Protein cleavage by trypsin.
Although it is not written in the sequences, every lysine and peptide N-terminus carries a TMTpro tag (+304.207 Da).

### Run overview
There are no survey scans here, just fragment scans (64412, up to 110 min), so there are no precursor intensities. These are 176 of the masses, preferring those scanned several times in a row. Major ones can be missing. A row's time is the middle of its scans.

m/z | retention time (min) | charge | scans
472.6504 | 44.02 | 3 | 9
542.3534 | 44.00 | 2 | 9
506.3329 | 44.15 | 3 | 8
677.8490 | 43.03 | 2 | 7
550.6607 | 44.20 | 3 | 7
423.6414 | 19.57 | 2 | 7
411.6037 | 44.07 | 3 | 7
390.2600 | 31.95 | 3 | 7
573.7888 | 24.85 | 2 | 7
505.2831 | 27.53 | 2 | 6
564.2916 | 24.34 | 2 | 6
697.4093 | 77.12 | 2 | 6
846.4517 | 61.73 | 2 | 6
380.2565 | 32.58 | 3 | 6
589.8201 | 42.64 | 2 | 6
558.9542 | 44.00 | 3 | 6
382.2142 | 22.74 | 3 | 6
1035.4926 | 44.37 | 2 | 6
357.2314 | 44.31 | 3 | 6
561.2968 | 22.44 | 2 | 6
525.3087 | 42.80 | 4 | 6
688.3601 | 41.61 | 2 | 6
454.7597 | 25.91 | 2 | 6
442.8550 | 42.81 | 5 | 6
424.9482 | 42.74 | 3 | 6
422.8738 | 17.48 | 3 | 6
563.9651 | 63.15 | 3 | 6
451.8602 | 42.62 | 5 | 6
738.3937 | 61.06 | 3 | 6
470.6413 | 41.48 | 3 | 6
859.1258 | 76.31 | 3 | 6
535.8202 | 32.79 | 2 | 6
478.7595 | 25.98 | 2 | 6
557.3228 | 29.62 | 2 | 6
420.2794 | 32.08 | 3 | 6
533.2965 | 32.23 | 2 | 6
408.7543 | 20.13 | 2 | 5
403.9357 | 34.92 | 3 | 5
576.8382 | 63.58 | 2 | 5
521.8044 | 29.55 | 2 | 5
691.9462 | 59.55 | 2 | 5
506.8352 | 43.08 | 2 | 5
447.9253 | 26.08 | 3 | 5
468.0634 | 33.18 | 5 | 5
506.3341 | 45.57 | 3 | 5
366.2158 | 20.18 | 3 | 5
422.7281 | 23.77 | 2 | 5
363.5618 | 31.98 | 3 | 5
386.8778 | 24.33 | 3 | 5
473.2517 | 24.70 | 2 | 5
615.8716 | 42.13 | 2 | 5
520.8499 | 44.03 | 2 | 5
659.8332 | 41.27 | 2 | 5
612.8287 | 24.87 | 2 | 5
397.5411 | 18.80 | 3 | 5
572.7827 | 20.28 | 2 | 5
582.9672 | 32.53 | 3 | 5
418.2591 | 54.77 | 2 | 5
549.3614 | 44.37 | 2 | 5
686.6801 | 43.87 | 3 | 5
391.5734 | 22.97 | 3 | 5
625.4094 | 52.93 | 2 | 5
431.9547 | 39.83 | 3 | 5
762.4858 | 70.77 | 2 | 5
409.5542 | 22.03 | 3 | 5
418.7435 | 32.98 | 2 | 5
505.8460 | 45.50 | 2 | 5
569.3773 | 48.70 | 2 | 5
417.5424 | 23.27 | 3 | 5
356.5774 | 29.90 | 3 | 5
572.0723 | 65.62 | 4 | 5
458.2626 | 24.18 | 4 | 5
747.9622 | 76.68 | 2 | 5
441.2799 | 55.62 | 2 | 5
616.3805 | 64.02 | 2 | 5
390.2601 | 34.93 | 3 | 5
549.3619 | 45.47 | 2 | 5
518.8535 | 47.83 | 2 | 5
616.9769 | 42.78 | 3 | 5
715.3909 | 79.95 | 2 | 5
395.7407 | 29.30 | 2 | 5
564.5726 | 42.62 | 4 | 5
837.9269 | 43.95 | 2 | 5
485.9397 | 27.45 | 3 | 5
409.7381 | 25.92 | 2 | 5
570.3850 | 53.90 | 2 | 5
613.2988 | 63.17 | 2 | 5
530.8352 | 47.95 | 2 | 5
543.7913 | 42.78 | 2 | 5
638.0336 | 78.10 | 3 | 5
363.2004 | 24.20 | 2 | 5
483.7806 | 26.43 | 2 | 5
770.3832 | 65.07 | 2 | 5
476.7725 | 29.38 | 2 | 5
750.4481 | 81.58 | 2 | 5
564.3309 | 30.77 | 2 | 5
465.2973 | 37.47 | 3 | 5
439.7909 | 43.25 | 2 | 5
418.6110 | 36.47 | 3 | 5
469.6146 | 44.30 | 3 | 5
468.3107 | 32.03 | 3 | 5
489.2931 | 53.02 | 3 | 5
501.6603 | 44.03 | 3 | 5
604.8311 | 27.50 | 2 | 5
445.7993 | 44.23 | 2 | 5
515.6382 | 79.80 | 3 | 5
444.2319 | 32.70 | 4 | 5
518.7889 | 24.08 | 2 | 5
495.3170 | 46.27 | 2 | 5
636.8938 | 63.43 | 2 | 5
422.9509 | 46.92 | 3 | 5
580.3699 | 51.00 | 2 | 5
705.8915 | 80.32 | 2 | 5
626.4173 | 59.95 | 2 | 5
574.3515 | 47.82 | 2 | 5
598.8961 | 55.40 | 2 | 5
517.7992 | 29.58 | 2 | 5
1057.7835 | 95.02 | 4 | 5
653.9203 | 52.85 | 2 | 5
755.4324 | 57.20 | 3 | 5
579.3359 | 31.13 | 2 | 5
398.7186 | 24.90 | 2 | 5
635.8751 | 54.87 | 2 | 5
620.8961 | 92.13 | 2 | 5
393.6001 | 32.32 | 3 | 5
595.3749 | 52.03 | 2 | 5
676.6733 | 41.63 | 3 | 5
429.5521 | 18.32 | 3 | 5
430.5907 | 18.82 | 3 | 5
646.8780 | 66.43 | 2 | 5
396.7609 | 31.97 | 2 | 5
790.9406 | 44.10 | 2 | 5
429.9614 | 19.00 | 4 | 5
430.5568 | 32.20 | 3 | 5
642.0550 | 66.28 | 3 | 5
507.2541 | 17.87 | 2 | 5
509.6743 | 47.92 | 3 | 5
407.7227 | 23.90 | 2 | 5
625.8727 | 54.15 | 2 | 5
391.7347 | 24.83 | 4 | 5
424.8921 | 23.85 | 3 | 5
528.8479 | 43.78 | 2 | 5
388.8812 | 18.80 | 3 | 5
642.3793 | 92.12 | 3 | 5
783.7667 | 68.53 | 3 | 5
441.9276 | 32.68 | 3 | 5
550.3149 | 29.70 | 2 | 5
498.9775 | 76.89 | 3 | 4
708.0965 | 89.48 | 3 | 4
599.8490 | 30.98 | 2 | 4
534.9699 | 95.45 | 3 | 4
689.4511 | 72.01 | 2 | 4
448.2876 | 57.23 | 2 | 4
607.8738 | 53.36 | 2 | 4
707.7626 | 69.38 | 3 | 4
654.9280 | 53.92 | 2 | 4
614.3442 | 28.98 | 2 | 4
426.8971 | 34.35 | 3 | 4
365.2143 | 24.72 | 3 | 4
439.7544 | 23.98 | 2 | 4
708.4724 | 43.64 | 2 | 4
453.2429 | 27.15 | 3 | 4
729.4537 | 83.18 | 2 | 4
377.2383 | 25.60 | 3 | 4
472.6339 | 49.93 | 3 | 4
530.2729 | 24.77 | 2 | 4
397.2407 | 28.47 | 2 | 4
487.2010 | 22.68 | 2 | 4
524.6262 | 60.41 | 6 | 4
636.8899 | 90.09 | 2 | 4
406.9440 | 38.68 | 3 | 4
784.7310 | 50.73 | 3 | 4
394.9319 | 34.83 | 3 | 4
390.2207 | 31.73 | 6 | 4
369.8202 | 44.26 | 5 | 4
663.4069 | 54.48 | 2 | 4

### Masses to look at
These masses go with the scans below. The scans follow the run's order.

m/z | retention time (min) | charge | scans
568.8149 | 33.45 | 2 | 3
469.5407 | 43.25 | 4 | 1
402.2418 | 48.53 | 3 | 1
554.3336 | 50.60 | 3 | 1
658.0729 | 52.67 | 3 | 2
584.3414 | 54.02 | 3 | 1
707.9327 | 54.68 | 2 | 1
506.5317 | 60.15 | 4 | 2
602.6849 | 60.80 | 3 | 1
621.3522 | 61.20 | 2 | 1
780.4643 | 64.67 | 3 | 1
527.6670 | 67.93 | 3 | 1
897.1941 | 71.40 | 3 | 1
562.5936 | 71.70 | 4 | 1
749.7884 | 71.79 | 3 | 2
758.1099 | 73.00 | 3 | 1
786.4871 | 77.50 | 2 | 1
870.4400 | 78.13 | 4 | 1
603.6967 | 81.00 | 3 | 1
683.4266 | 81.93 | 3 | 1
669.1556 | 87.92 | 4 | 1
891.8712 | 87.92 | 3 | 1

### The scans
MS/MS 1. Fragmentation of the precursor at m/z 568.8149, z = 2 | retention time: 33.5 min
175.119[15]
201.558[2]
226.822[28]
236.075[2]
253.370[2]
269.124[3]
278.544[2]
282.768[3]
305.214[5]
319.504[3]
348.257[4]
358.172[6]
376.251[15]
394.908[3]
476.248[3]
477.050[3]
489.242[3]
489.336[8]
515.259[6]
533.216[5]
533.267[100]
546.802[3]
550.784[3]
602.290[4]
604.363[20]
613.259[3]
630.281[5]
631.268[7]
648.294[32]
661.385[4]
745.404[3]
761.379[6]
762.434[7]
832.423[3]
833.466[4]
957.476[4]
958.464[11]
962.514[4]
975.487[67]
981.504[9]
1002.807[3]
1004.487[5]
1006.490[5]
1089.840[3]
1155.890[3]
Candidate: AIN(deam)GTAER - 99%
Fragment ions: y1+ 175.119; cleaved tag 305.214; a1+ 348.257; y3-NH3+ 358.172; b1+ 376.251; y4+ 476.248; b2+ 489.336; y5-H2O+ 515.259; y5+ 533.267; b3+ 604.363; y6-H2O+ 630.281; y6-NH3+ 631.268; y6+ 648.294; b4+ 661.385; b5-NH3+ 745.404; y7+ 761.379; b5+ 762.434; b6+ 833.466; b7+ 962.514

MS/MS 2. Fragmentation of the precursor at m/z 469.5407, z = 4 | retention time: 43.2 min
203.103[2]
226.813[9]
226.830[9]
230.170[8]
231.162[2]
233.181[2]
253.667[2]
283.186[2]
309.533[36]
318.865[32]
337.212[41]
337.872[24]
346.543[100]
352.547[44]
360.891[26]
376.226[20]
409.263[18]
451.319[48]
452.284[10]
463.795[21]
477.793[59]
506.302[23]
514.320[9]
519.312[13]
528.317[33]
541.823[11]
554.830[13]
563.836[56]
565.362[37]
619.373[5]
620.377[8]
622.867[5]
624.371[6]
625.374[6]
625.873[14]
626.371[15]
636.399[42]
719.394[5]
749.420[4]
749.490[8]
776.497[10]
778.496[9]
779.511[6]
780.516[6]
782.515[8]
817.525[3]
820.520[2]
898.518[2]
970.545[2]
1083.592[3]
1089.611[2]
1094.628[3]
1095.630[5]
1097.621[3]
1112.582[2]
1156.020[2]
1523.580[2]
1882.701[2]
Candidate: RLGVSHTAIANK - 99%
Fragment ions: b1++ 231.162; y2++ 283.186; b6+++ 318.865; b7+++ 352.547; b8+++ 376.226; b5++ 409.263; y1+ 451.319; y6-H2O++ 452.284; b6++ 477.793; b7-H2O++ 519.312; b7++ 528.317; b8-H2O++ 554.830; b8++ 563.836; y2+ 565.362; y3-NH3+ 619.373; b9++ 620.377; y9++ 622.867; y3+ 636.399; y4+ 749.490; b5+ 817.525; y5+ 820.520

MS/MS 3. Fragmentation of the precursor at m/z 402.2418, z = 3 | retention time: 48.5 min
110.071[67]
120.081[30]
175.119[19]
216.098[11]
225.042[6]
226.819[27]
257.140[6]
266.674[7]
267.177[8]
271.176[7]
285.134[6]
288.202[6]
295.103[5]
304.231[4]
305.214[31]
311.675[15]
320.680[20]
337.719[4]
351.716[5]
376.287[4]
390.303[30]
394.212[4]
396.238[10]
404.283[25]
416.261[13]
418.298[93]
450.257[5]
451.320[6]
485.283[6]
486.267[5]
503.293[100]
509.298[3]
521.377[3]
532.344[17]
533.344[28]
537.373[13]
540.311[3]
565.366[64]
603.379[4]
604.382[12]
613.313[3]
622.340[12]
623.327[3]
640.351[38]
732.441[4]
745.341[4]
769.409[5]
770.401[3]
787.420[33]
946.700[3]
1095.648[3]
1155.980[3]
Candidate: IFHSQIR - 99%
Fragment ions: Imm-H 110.071; Imm-F 120.081; y1+ 175.119; int. SQ 216.098; int. FH-CO 257.140; y2-NH3+ 271.176; int. FH 285.134; y2+ 288.202; cleaved tag 305.214; y5-H2O++ 311.675; y5++ 320.680; b3++ 351.716; a1+ 390.303; y6++ 394.212; precursor-H2O+++ 396.238; y3+ 416.261; b1+ 418.298; b5-H2O++ 450.257; y4-H2O+ 485.283; y4-NH3+ 486.267; y4+ 503.293; a2+ 537.373; b2+ 565.366; y5-H2O+ 622.340; y5-NH3+ 623.327; y5+ 640.351; y6-H2O+ 769.409; y6+ 787.420

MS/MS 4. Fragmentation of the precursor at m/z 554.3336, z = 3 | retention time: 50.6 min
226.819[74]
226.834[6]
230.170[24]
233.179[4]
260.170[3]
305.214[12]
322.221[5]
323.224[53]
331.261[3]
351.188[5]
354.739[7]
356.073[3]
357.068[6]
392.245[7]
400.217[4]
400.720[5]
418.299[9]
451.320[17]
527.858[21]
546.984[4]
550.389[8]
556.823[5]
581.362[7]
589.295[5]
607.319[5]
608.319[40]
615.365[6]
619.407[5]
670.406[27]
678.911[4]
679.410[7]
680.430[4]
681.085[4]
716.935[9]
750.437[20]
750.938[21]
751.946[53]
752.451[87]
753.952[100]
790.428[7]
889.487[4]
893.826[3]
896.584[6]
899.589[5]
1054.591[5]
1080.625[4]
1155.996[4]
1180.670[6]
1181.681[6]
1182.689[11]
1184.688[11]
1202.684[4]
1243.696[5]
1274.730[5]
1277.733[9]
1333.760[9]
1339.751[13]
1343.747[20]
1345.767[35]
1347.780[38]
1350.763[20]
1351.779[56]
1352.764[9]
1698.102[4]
Candidate: LYVASDTKR - 90%
Fragment ions: cleaved tag 305.214; y3++ 354.739; b1+ 418.299; b2+ 581.362; b3+ 680.430; y7+ 1080.625; y8+ 1243.696

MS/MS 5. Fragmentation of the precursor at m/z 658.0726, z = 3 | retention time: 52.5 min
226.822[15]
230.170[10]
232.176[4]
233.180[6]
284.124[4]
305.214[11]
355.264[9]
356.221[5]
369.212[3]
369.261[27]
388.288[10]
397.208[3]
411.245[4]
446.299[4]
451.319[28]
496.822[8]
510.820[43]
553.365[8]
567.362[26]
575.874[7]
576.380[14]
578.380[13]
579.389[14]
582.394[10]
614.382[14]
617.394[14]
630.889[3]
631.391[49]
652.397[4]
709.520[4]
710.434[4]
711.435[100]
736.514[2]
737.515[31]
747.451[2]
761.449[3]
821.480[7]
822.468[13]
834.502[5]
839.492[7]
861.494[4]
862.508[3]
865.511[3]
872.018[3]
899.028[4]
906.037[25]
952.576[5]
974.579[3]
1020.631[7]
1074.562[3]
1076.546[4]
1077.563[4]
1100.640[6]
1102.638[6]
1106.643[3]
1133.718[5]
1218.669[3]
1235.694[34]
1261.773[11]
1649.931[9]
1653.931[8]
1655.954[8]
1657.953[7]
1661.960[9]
Candidate: KPGEIQPYK - 99%
Fragment ions: int. PGE 284.124; cleaved tag 305.214; y3++ 356.221; b1++ 369.261; int. PGEI 397.208; b3++ 446.299; y1+ 451.319; b4++ 510.820; b5++ 567.362; y2+ 614.382; b6++ 631.391; precursor-NH3+++ 652.397; a1+ 709.520; y3+ 711.435; b1+ 737.515; b8++ 761.449; y4-H2O+ 821.480; y4-NH3+ 822.468; y4+ 839.492; y5+ 952.576; b4+ 1020.631; b5+ 1133.718; y8-NH3+ 1218.669; y8+ 1235.694; b6+ 1261.773

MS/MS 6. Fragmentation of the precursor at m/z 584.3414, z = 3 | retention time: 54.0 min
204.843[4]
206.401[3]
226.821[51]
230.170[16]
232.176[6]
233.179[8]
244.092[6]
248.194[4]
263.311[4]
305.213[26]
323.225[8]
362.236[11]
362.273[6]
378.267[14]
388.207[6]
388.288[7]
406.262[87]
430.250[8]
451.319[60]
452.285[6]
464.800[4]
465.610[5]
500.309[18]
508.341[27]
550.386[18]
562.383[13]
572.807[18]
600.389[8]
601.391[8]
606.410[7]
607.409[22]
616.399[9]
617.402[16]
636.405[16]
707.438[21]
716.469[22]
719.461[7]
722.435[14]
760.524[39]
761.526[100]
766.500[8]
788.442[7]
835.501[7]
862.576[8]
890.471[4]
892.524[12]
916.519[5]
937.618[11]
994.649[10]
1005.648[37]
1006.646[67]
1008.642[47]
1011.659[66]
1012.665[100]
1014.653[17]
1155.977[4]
Candidate: FIAAQGHDVGK - 99%
Fragment ions: cleaved tag 305.213; y5++ 430.250; y1+ 451.319; b1+ 452.285; y2+ 508.341; b8++ 572.807; y3+ 607.409; b3+ 636.405; b4+ 707.438; y4+ 722.435; b5+ 835.501; b6+ 892.524; y6+ 916.519

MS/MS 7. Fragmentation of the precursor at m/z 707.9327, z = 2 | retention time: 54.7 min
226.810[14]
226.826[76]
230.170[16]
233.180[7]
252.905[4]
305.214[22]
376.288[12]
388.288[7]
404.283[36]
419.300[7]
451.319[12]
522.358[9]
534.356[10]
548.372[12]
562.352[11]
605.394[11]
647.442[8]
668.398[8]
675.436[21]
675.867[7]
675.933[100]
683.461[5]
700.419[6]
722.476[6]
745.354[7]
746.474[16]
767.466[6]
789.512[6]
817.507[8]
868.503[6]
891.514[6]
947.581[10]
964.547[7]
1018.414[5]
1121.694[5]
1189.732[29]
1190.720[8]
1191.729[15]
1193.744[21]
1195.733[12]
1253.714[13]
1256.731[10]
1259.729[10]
Candidate: VSAIAAM(ox)K - 99%
Fragment ions: cleaved tag 305.214; a1+ 376.288; b1+ 404.283; y1+ 451.319; a3+ 534.356; b3+ 562.352; y3-CH4SO+ 605.394; a4+ 647.442; b4+ 675.436; precursor-CH4SO++ 675.933; b5+ 746.474; a6+ 789.512; b6+ 817.507; y7-CH4SO+ 947.581; b7+ 964.547

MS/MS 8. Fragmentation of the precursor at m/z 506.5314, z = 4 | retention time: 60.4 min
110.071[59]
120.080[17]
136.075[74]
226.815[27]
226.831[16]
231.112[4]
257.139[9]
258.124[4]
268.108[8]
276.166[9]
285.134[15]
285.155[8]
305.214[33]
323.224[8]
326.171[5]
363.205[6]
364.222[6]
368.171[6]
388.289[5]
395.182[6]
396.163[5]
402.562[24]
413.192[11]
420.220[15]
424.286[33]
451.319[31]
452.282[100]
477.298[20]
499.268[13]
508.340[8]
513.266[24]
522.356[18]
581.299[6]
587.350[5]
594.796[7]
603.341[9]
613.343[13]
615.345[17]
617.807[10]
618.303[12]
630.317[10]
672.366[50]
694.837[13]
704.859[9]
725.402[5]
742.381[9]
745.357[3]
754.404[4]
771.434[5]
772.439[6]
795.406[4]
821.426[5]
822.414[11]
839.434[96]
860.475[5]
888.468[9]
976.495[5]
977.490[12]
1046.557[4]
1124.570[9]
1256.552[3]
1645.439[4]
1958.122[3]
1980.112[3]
Candidate: WPHYHYAELAK - 99%
Fragment ions: Imm-H 110.071; Imm-Y 136.075; cleaved tag 305.214; b3++ 363.205; y1+ 451.319; b5++ 513.266; y2+ 522.356; b6++ 594.796; b7++ 630.317; b8++ 694.837; b3+ 725.402; a4+ 860.475; b4+ 888.468
Further peaks fit a co-eluting peptide: FYGVQFHPEVTHTR/4 at m/z 506.27, with y2+ 276.166; y5+ 613.343; b2+ 615.345; b3+ 672.366; y6+ 742.381; b4+ 771.434; y7+ 839.434; y8+ 976.495; b6+ 1046.557

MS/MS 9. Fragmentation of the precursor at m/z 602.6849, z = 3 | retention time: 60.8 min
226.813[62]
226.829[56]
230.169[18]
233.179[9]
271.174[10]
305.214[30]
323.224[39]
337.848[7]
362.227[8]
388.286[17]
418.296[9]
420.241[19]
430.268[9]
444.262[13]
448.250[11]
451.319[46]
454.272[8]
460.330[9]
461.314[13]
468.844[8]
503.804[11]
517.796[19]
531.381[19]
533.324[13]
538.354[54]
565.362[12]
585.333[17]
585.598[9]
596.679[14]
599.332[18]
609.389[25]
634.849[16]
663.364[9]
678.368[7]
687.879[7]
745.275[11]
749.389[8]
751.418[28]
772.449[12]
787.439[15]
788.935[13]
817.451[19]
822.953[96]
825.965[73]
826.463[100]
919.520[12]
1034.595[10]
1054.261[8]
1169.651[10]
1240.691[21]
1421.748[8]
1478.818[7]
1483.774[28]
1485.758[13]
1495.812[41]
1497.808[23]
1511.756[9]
Candidate: RPLSEFYASK - 99%
Fragment ions: b2-NH3++ 271.174; cleaved tag 305.214; b5++ 444.262; y1+ 451.319; b1+ 461.314; b6++ 517.796; y2+ 538.354; precursor-H2O+++ 596.679; b7++ 599.332; y3+ 609.389; b8++ 634.849; b9++ 678.368; y4+ 772.449; y5+ 919.520; b6+ 1034.595

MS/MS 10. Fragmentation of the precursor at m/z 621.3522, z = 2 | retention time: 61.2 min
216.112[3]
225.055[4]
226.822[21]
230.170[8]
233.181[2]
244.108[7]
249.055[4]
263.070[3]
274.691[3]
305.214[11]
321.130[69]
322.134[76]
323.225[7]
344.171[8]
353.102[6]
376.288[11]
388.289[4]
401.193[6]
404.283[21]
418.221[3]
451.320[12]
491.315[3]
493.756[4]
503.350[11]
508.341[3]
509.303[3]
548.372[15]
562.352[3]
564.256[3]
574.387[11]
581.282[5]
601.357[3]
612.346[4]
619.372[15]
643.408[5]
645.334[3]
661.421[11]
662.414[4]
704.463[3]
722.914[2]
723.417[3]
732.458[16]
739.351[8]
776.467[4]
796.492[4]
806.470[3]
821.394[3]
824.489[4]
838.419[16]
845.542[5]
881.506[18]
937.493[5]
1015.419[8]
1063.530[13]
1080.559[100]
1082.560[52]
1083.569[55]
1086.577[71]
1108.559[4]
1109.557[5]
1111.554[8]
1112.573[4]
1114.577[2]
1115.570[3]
Candidate: VVASYGWR - 99%
Fragment ions: cleaved tag 305.214; y2-NH3+ 344.171; a1+ 376.288; y3-NH3+ 401.193; b1+ 404.283; y3+ 418.221; b2+ 503.350; y4-NH3+ 564.256; b3+ 574.387; y4+ 581.282; precursor-H2O++ 612.346; b4-H2O+ 643.408; b4+ 661.421; y6+ 739.351; a5+ 796.492; b5-H2O+ 806.470; y7-NH3+ 821.394; b5+ 824.489; y7+ 838.419; b6+ 881.506

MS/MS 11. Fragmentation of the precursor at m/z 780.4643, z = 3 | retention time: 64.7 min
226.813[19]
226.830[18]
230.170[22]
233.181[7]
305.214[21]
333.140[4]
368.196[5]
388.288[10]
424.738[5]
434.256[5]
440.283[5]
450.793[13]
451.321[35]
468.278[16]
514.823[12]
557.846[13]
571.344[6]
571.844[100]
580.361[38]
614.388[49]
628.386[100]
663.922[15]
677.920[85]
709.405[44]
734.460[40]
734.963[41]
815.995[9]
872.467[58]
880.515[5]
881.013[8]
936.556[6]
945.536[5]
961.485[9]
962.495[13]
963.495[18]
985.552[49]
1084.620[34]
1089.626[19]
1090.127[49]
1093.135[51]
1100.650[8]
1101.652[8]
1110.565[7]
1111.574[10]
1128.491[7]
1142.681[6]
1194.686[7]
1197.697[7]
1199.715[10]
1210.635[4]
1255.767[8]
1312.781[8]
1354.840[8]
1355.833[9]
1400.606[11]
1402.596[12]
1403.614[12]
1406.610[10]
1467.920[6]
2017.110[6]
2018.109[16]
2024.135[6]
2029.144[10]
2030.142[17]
Candidate: YKQNIVLYEEK - 99%
Fragment ions: cleaved tag 305.214; a1+ 440.283; b2++ 450.793; y1+ 451.321; b1+ 468.278; b3++ 514.823; b4++ 571.844; y2+ 580.361; b5++ 628.386; b6++ 677.920; y3+ 709.405; b7++ 734.460; b7++ isotope 734.963; b8++ 815.995; y4+ 872.467; b9++ 880.515; b9++ isotope 881.013; y10++ 936.556; y5+ 985.552; y6+ 1084.620; b4+ 1142.681; y7+ 1197.697; b5+ 1255.767; b6+ 1354.840; b6+ isotope 1355.833; b7+ 1467.920

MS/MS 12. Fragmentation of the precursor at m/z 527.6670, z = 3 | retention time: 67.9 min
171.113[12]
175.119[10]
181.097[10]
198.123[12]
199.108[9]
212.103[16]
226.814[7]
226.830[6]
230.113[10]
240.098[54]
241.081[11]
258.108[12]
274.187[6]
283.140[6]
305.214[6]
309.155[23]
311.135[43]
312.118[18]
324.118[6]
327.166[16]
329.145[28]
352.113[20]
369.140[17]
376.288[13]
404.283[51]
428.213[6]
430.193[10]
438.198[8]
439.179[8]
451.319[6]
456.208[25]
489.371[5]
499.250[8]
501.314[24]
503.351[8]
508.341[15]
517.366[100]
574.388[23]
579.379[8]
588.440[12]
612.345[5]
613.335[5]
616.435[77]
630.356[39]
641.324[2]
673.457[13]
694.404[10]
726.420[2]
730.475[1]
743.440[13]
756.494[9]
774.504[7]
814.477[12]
Candidate: VVAVTIDAGK - 99%
Fragment ions: cleaved tag 305.214; a1+ 376.288; b1+ 404.283; y1+ 451.319; b2+ 503.351; y2+ 508.341; b3+ 574.388; y3+ 579.379; b4+ 673.457; y4+ 694.404; b5-H2O+ 756.494; b5+ 774.504

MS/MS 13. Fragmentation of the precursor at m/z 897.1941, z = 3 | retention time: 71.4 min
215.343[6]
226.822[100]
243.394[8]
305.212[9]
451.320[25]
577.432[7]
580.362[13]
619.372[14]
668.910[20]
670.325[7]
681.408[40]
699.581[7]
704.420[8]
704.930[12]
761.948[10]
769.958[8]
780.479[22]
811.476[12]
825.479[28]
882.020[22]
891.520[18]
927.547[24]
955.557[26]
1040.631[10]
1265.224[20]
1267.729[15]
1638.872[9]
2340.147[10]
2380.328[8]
Candidate: GLSNKEVANQLFVTEK - 99%
Fragment ions: cleaved tag 305.212; y1+ 451.320; y2+ 580.362; b6++ 619.372; b7++ 668.910; y3+ 681.408; b8++ 704.420; y4+ 780.479; b10++ 825.479; b11++ 882.020; precursor-NH3+++ 891.520; y5+ 927.547; b12++ 955.557; y6+ 1040.631

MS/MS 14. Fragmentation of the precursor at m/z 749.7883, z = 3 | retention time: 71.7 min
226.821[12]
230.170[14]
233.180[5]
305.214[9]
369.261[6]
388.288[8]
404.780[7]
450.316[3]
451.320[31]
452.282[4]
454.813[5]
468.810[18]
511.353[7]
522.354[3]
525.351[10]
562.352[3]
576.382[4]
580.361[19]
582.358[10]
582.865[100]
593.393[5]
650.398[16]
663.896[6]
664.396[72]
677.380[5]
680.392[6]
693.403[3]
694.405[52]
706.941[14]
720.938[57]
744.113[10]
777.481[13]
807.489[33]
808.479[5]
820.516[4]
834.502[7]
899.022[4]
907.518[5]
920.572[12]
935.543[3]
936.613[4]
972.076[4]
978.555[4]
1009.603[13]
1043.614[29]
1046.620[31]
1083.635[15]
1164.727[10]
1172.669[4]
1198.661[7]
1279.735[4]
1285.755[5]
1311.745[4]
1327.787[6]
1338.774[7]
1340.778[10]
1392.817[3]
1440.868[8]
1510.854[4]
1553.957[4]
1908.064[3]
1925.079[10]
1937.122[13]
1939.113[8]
Candidate: KAQLDYLINEK - 99%
Fragment ions: cleaved tag 305.214; b1++ 369.261; b2++ 404.780; y1+ 451.320; b3++ 468.810; b4++ 525.351; y2-H2O+ 562.352; y2+ 580.361; b5++ 582.865; b6++ 664.396; y3-NH3+ 677.380; y3+ 694.405; b7++ 720.938; precursor-NH3+++ 744.113; b8++ 777.481; y4+ 807.489; b9++ 834.502; b10++ 899.022; y5+ 920.572; b3+ 936.613; y6+ 1083.635; b5+ 1164.727; y7+ 1198.661; y8+ 1311.745; b6+ 1327.787; b7+ 1440.868; y10+ 1510.854; b8+ 1553.957
Further peaks fit a co-eluting peptide: FLDQVAAK/2 at m/z 750.46, with y2+ 522.354; y3+ 593.393; b3+ 680.392; y5+ 820.516; b5+ 907.518; y6+ 935.543; b6+ 978.555

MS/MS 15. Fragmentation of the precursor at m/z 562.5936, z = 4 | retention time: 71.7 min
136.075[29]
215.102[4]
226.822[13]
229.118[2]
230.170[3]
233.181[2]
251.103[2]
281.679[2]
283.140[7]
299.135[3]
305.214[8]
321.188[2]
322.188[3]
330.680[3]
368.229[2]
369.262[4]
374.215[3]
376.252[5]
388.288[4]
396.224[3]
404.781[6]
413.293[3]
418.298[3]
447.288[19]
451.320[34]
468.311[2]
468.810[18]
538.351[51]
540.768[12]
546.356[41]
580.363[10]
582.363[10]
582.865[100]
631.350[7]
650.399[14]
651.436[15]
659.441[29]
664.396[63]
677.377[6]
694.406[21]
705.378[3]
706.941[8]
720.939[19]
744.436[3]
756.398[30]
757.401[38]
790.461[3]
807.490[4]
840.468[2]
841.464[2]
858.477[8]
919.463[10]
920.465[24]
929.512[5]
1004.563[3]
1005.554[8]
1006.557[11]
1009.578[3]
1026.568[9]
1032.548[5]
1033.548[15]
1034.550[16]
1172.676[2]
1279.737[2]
The same neutral mass as scan 14, in a different charge state and at about the same time. Recurring here: scan 14's b3++, b5++, b6++, b7++, y1+, y2+, y3+ and y4+.
Candidate: KAQLDYLINEK - 99%
Fragment ions: Imm-Y 136.075; y2-H2O++ 281.679; cleaved tag 305.214; b1++ 369.262; b2++ 404.781; y1+ 451.320; b3++ 468.810; y2+ 580.363; b5++ 582.865; b6++ 664.396; y3-NH3+ 677.377; y3+ 694.406; b7++ 720.939; y4-NH3+ 790.461; y4+ 807.490

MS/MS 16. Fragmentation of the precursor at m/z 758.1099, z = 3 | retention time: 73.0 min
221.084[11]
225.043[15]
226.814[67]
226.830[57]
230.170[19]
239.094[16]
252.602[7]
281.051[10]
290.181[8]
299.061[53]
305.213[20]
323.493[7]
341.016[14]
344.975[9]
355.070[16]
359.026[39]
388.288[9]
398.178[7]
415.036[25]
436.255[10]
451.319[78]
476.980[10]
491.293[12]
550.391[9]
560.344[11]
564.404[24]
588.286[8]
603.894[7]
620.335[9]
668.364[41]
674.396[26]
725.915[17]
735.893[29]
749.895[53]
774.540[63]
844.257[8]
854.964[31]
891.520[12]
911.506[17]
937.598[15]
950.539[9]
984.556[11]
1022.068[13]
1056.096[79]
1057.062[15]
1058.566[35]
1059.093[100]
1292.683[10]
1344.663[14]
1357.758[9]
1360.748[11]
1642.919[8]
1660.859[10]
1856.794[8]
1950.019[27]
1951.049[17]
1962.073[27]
Candidate: WED(-h2o)GKEYPLIK - 60%; or WEDGKE(-h2o)YPLIK - 30%; or another sequence or form - 10%
Fragment ions, taking the likeliest candidate: cleaved tag 305.213; y1+ 451.319; b1+ 491.293; y2+ 564.404; b2+ 620.335; b6++ 668.364; b7++ 749.895; y4+ 774.540; b9++ 854.964; y10++ 891.520; b10++ 911.506; y5+ 937.598

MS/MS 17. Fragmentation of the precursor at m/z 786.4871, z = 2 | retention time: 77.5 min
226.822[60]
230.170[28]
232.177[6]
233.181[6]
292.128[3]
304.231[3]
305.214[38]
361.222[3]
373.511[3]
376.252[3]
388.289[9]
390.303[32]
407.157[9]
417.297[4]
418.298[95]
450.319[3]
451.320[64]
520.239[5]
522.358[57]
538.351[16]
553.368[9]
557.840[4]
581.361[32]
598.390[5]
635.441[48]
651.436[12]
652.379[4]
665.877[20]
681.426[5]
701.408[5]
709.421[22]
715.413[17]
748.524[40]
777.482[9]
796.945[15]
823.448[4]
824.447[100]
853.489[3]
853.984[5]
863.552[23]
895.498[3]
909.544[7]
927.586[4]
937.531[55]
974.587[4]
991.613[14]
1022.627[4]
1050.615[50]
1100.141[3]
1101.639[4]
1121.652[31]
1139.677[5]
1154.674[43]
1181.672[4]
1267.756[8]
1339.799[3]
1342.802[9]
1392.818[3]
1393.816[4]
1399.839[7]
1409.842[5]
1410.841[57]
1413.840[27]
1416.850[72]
Candidate: IYQDILAK - 99%
Fragment ions: int. YQ 292.128; cleaved tag 305.214; a1+ 390.303; int. YQD 407.157; b1+ 418.298; y1+ 451.320; int. YQDI 520.239; y2+ 522.358; a2+ 553.368; b2+ 581.361; y3+ 635.441; a3+ 681.426; b3+ 709.421; y4+ 748.524; precursor-H2O++ 777.482; b4+ 824.447; y5+ 863.552; b5+ 937.531; y6-NH3+ 974.587; y6+ 991.613; a6+ 1022.627; b6+ 1050.615; b7+ 1121.652; y7+ 1154.674

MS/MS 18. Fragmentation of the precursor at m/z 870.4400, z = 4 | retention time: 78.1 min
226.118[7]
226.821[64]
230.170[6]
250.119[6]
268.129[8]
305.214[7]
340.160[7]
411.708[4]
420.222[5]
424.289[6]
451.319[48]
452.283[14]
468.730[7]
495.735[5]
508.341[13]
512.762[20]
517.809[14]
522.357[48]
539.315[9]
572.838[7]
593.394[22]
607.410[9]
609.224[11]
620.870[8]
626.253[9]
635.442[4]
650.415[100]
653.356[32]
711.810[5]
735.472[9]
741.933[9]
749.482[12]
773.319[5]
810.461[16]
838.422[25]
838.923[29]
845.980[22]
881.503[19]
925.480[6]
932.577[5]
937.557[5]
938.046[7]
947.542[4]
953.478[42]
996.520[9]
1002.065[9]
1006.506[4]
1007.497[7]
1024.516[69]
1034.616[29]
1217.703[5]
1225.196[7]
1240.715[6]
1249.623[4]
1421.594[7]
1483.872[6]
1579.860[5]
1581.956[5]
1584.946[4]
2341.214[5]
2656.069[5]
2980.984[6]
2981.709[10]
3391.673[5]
Candidate: FSNWNAPQNGGGDFFTGTNQPTSVGAAK - 90%
Fragment ions: int. PQ 226.118; cleaved tag 305.214; int. PQN 340.160; a1+ 424.289; y1+ 451.319; b1+ 452.283; y8++ 517.809; y2+ 522.357; b2+ 539.315; y9-H2O++ 572.838; y3+ 593.394; y4+ 650.415; b3+ 653.356; y5+ 749.482; a5+ 925.480; y7+ 937.557; b5+ 953.478; a6+ 996.520; b6-H2O+ 1006.506; b6-NH3+ 1007.497; b6+ 1024.516; y8+ 1034.616; b8+ 1249.623

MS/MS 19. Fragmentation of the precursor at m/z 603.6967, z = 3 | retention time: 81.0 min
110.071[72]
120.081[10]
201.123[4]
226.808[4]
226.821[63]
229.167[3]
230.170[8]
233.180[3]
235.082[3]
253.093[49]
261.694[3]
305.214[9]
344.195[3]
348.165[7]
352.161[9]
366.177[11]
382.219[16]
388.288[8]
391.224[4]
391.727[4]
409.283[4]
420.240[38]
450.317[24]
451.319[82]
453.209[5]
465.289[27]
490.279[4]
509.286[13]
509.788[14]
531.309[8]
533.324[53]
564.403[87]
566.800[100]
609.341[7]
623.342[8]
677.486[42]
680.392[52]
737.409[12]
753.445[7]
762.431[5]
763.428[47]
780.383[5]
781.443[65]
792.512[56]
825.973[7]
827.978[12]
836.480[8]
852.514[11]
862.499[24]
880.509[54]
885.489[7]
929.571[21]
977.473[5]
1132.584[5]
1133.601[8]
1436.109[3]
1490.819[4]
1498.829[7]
Candidate: DIFTVHDILK - 99%
Fragment ions: Imm-H 110.071; Imm-F 120.081; int. TV 201.123; int. HD 253.093; cleaved tag 305.214; int. VHD 352.161; int. HDI 366.177; b1+ 420.240; y1+ 451.319; int. TVHD 453.209; y5++ 465.289; b6++ 509.286; b6++ isotope 509.788; b2+ 533.324; y2+ 564.403; b7++ 566.800; b8++ 623.342; y3+ 677.486; b3+ 680.392; a4+ 753.445; b4-H2O+ 763.428; b4+ 781.443; y4+ 792.512; a5+ 852.514; b5-H2O+ 862.499; b5+ 880.509; y5+ 929.571; b7+ 1132.584

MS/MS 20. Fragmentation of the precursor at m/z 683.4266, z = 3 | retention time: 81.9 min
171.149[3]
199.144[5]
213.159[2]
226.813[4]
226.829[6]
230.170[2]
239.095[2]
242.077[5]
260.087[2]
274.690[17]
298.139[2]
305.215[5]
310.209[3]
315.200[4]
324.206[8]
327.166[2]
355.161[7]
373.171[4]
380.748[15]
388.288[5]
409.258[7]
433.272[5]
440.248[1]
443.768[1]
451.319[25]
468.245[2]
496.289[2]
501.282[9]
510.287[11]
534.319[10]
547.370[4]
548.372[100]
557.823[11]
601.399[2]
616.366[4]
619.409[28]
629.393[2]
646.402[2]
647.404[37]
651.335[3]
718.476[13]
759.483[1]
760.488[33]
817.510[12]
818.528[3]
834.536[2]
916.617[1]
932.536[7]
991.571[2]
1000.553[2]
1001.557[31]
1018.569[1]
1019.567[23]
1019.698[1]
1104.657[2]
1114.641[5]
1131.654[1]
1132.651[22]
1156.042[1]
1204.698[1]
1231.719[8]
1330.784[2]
Candidate: QTLLGNSLVVVAPK via the M+1 peak - 90%
Fragment ions: int. VV-CO 171.149; int. VV 199.144; int. LV 213.159; y2++ 274.690; cleaved tag 305.215; y3++ 310.209; b1+ 433.272; y1+ 451.319; b2+ 534.319; y2+ 548.372; y3-H2O+ 601.399; y3+ 619.409; b3-H2O+ 629.393; b3+ 647.404; y4+ 718.476; b4+ 760.488; b5+ 817.510; y6+ 916.617; b7-NH3+ 1001.557; b8-NH3+ 1114.641

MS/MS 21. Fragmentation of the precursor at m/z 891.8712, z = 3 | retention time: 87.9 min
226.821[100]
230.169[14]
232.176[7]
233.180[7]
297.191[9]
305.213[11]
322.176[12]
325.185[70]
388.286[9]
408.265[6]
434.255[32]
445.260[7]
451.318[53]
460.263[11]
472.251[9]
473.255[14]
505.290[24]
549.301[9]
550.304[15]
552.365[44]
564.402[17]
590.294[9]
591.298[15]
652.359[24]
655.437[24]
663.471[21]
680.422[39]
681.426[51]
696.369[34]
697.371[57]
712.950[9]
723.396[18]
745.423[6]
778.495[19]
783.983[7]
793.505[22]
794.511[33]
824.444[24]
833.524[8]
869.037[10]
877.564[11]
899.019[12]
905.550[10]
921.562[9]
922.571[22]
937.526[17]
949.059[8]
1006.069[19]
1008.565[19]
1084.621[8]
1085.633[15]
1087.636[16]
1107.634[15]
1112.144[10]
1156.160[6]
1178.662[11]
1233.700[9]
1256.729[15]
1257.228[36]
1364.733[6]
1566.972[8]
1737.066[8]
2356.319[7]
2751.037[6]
Candidate: EAFATIAVAADKVDVLK - 99%
Fragment ions: cleaved tag 305.213; b1+ 434.255; y1+ 451.318; b2+ 505.290; y2+ 564.402; b3+ 652.359; y6++ 655.437; y3+ 663.471; y7++ 712.950; b4+ 723.396; y4+ 778.495; y9++ 783.983; b5+ 824.444; y10++ 833.524; y11++ 869.037; y5+ 877.564; b12++ 899.019; b6+ 937.526; b14++ 1006.069; b7+ 1008.565; b8+ 1107.634; b16++ 1112.144; b9+ 1178.662; b11+ 1364.733; y9+ 1566.972; y11+ 1737.066

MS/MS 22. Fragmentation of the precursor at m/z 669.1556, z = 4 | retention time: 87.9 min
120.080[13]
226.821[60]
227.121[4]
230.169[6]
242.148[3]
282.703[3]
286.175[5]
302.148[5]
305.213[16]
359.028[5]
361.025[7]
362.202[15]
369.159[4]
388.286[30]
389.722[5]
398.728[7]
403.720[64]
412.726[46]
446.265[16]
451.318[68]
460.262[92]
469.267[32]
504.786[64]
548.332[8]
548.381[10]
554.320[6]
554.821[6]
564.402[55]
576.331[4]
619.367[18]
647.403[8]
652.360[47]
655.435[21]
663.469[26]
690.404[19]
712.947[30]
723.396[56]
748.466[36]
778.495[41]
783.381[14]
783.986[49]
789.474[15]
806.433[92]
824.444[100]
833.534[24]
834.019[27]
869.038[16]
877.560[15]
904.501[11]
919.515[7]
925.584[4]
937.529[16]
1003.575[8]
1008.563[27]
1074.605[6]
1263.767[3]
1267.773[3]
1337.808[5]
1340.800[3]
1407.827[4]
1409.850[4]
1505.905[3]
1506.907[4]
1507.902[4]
Same neutral mass as scan 21, at another charge and at about the same time. The peaks in common include that scan's y2+, y3+, y4+, y5+, y6++, y7++, y9++ and y11++.
Candidate: EAFATIAVAADKVDVLK - 99%
Fragment ions: Imm-F 120.080; int. AVA 242.148; y2++ 282.703; int. ATI 286.175; cleaved tag 305.213; y1+ 451.318; int. DK 548.332; y2+ 564.402; int. ADK 619.367; int. DKV 647.403; b3+ 652.360; y6++ 655.435; y3+ 663.469; int. AADK 690.404; y7++ 712.947; b4+ 723.396; y8++ 748.466; y4+ 778.495; y9++ 783.986; b5-H2O+ 806.433; b5+ 824.444; y11++ 869.038; y5+ 877.560; b6-H2O+ 919.515; y12++ 925.584; b6+ 937.529; b7+ 1008.563

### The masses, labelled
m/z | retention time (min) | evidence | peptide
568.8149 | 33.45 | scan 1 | AIN(deam)GTAER
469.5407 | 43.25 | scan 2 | RLGVSHTAIANK
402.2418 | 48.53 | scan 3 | IFHSQIR
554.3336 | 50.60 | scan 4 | LYVASDTKR
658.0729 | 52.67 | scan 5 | KPGEIQPYK
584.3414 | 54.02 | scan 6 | FIAAQGHDVGK
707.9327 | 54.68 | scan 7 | VSAIAAM(ox)K
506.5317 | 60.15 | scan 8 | WPHYHYAELAK
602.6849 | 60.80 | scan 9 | RPLSEFYASK
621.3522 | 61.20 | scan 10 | VVASYGWR
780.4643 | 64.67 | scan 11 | YKQNIVLYEEK
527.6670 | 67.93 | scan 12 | VVAVTIDAGK
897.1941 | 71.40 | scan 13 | GLSNKEVANQLFVTEK
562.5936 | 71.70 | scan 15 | KAQLDYLINEK
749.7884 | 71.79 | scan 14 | KAQLDYLINEK
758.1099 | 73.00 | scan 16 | WED(-h2o)GKEYPLIK (site uncertain)
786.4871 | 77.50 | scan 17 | IYQDILAK
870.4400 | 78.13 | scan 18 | FSNWNAPQNGGGDFFTGTNQPTSVGAAK
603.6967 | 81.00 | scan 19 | DIFTVHDILK
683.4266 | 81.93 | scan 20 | QTLLGNSLVVVAPK via the M+1 peak
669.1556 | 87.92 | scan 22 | EAFATIAVAADKVDVLK
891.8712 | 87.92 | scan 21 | EAFATIAVAADKVDVLK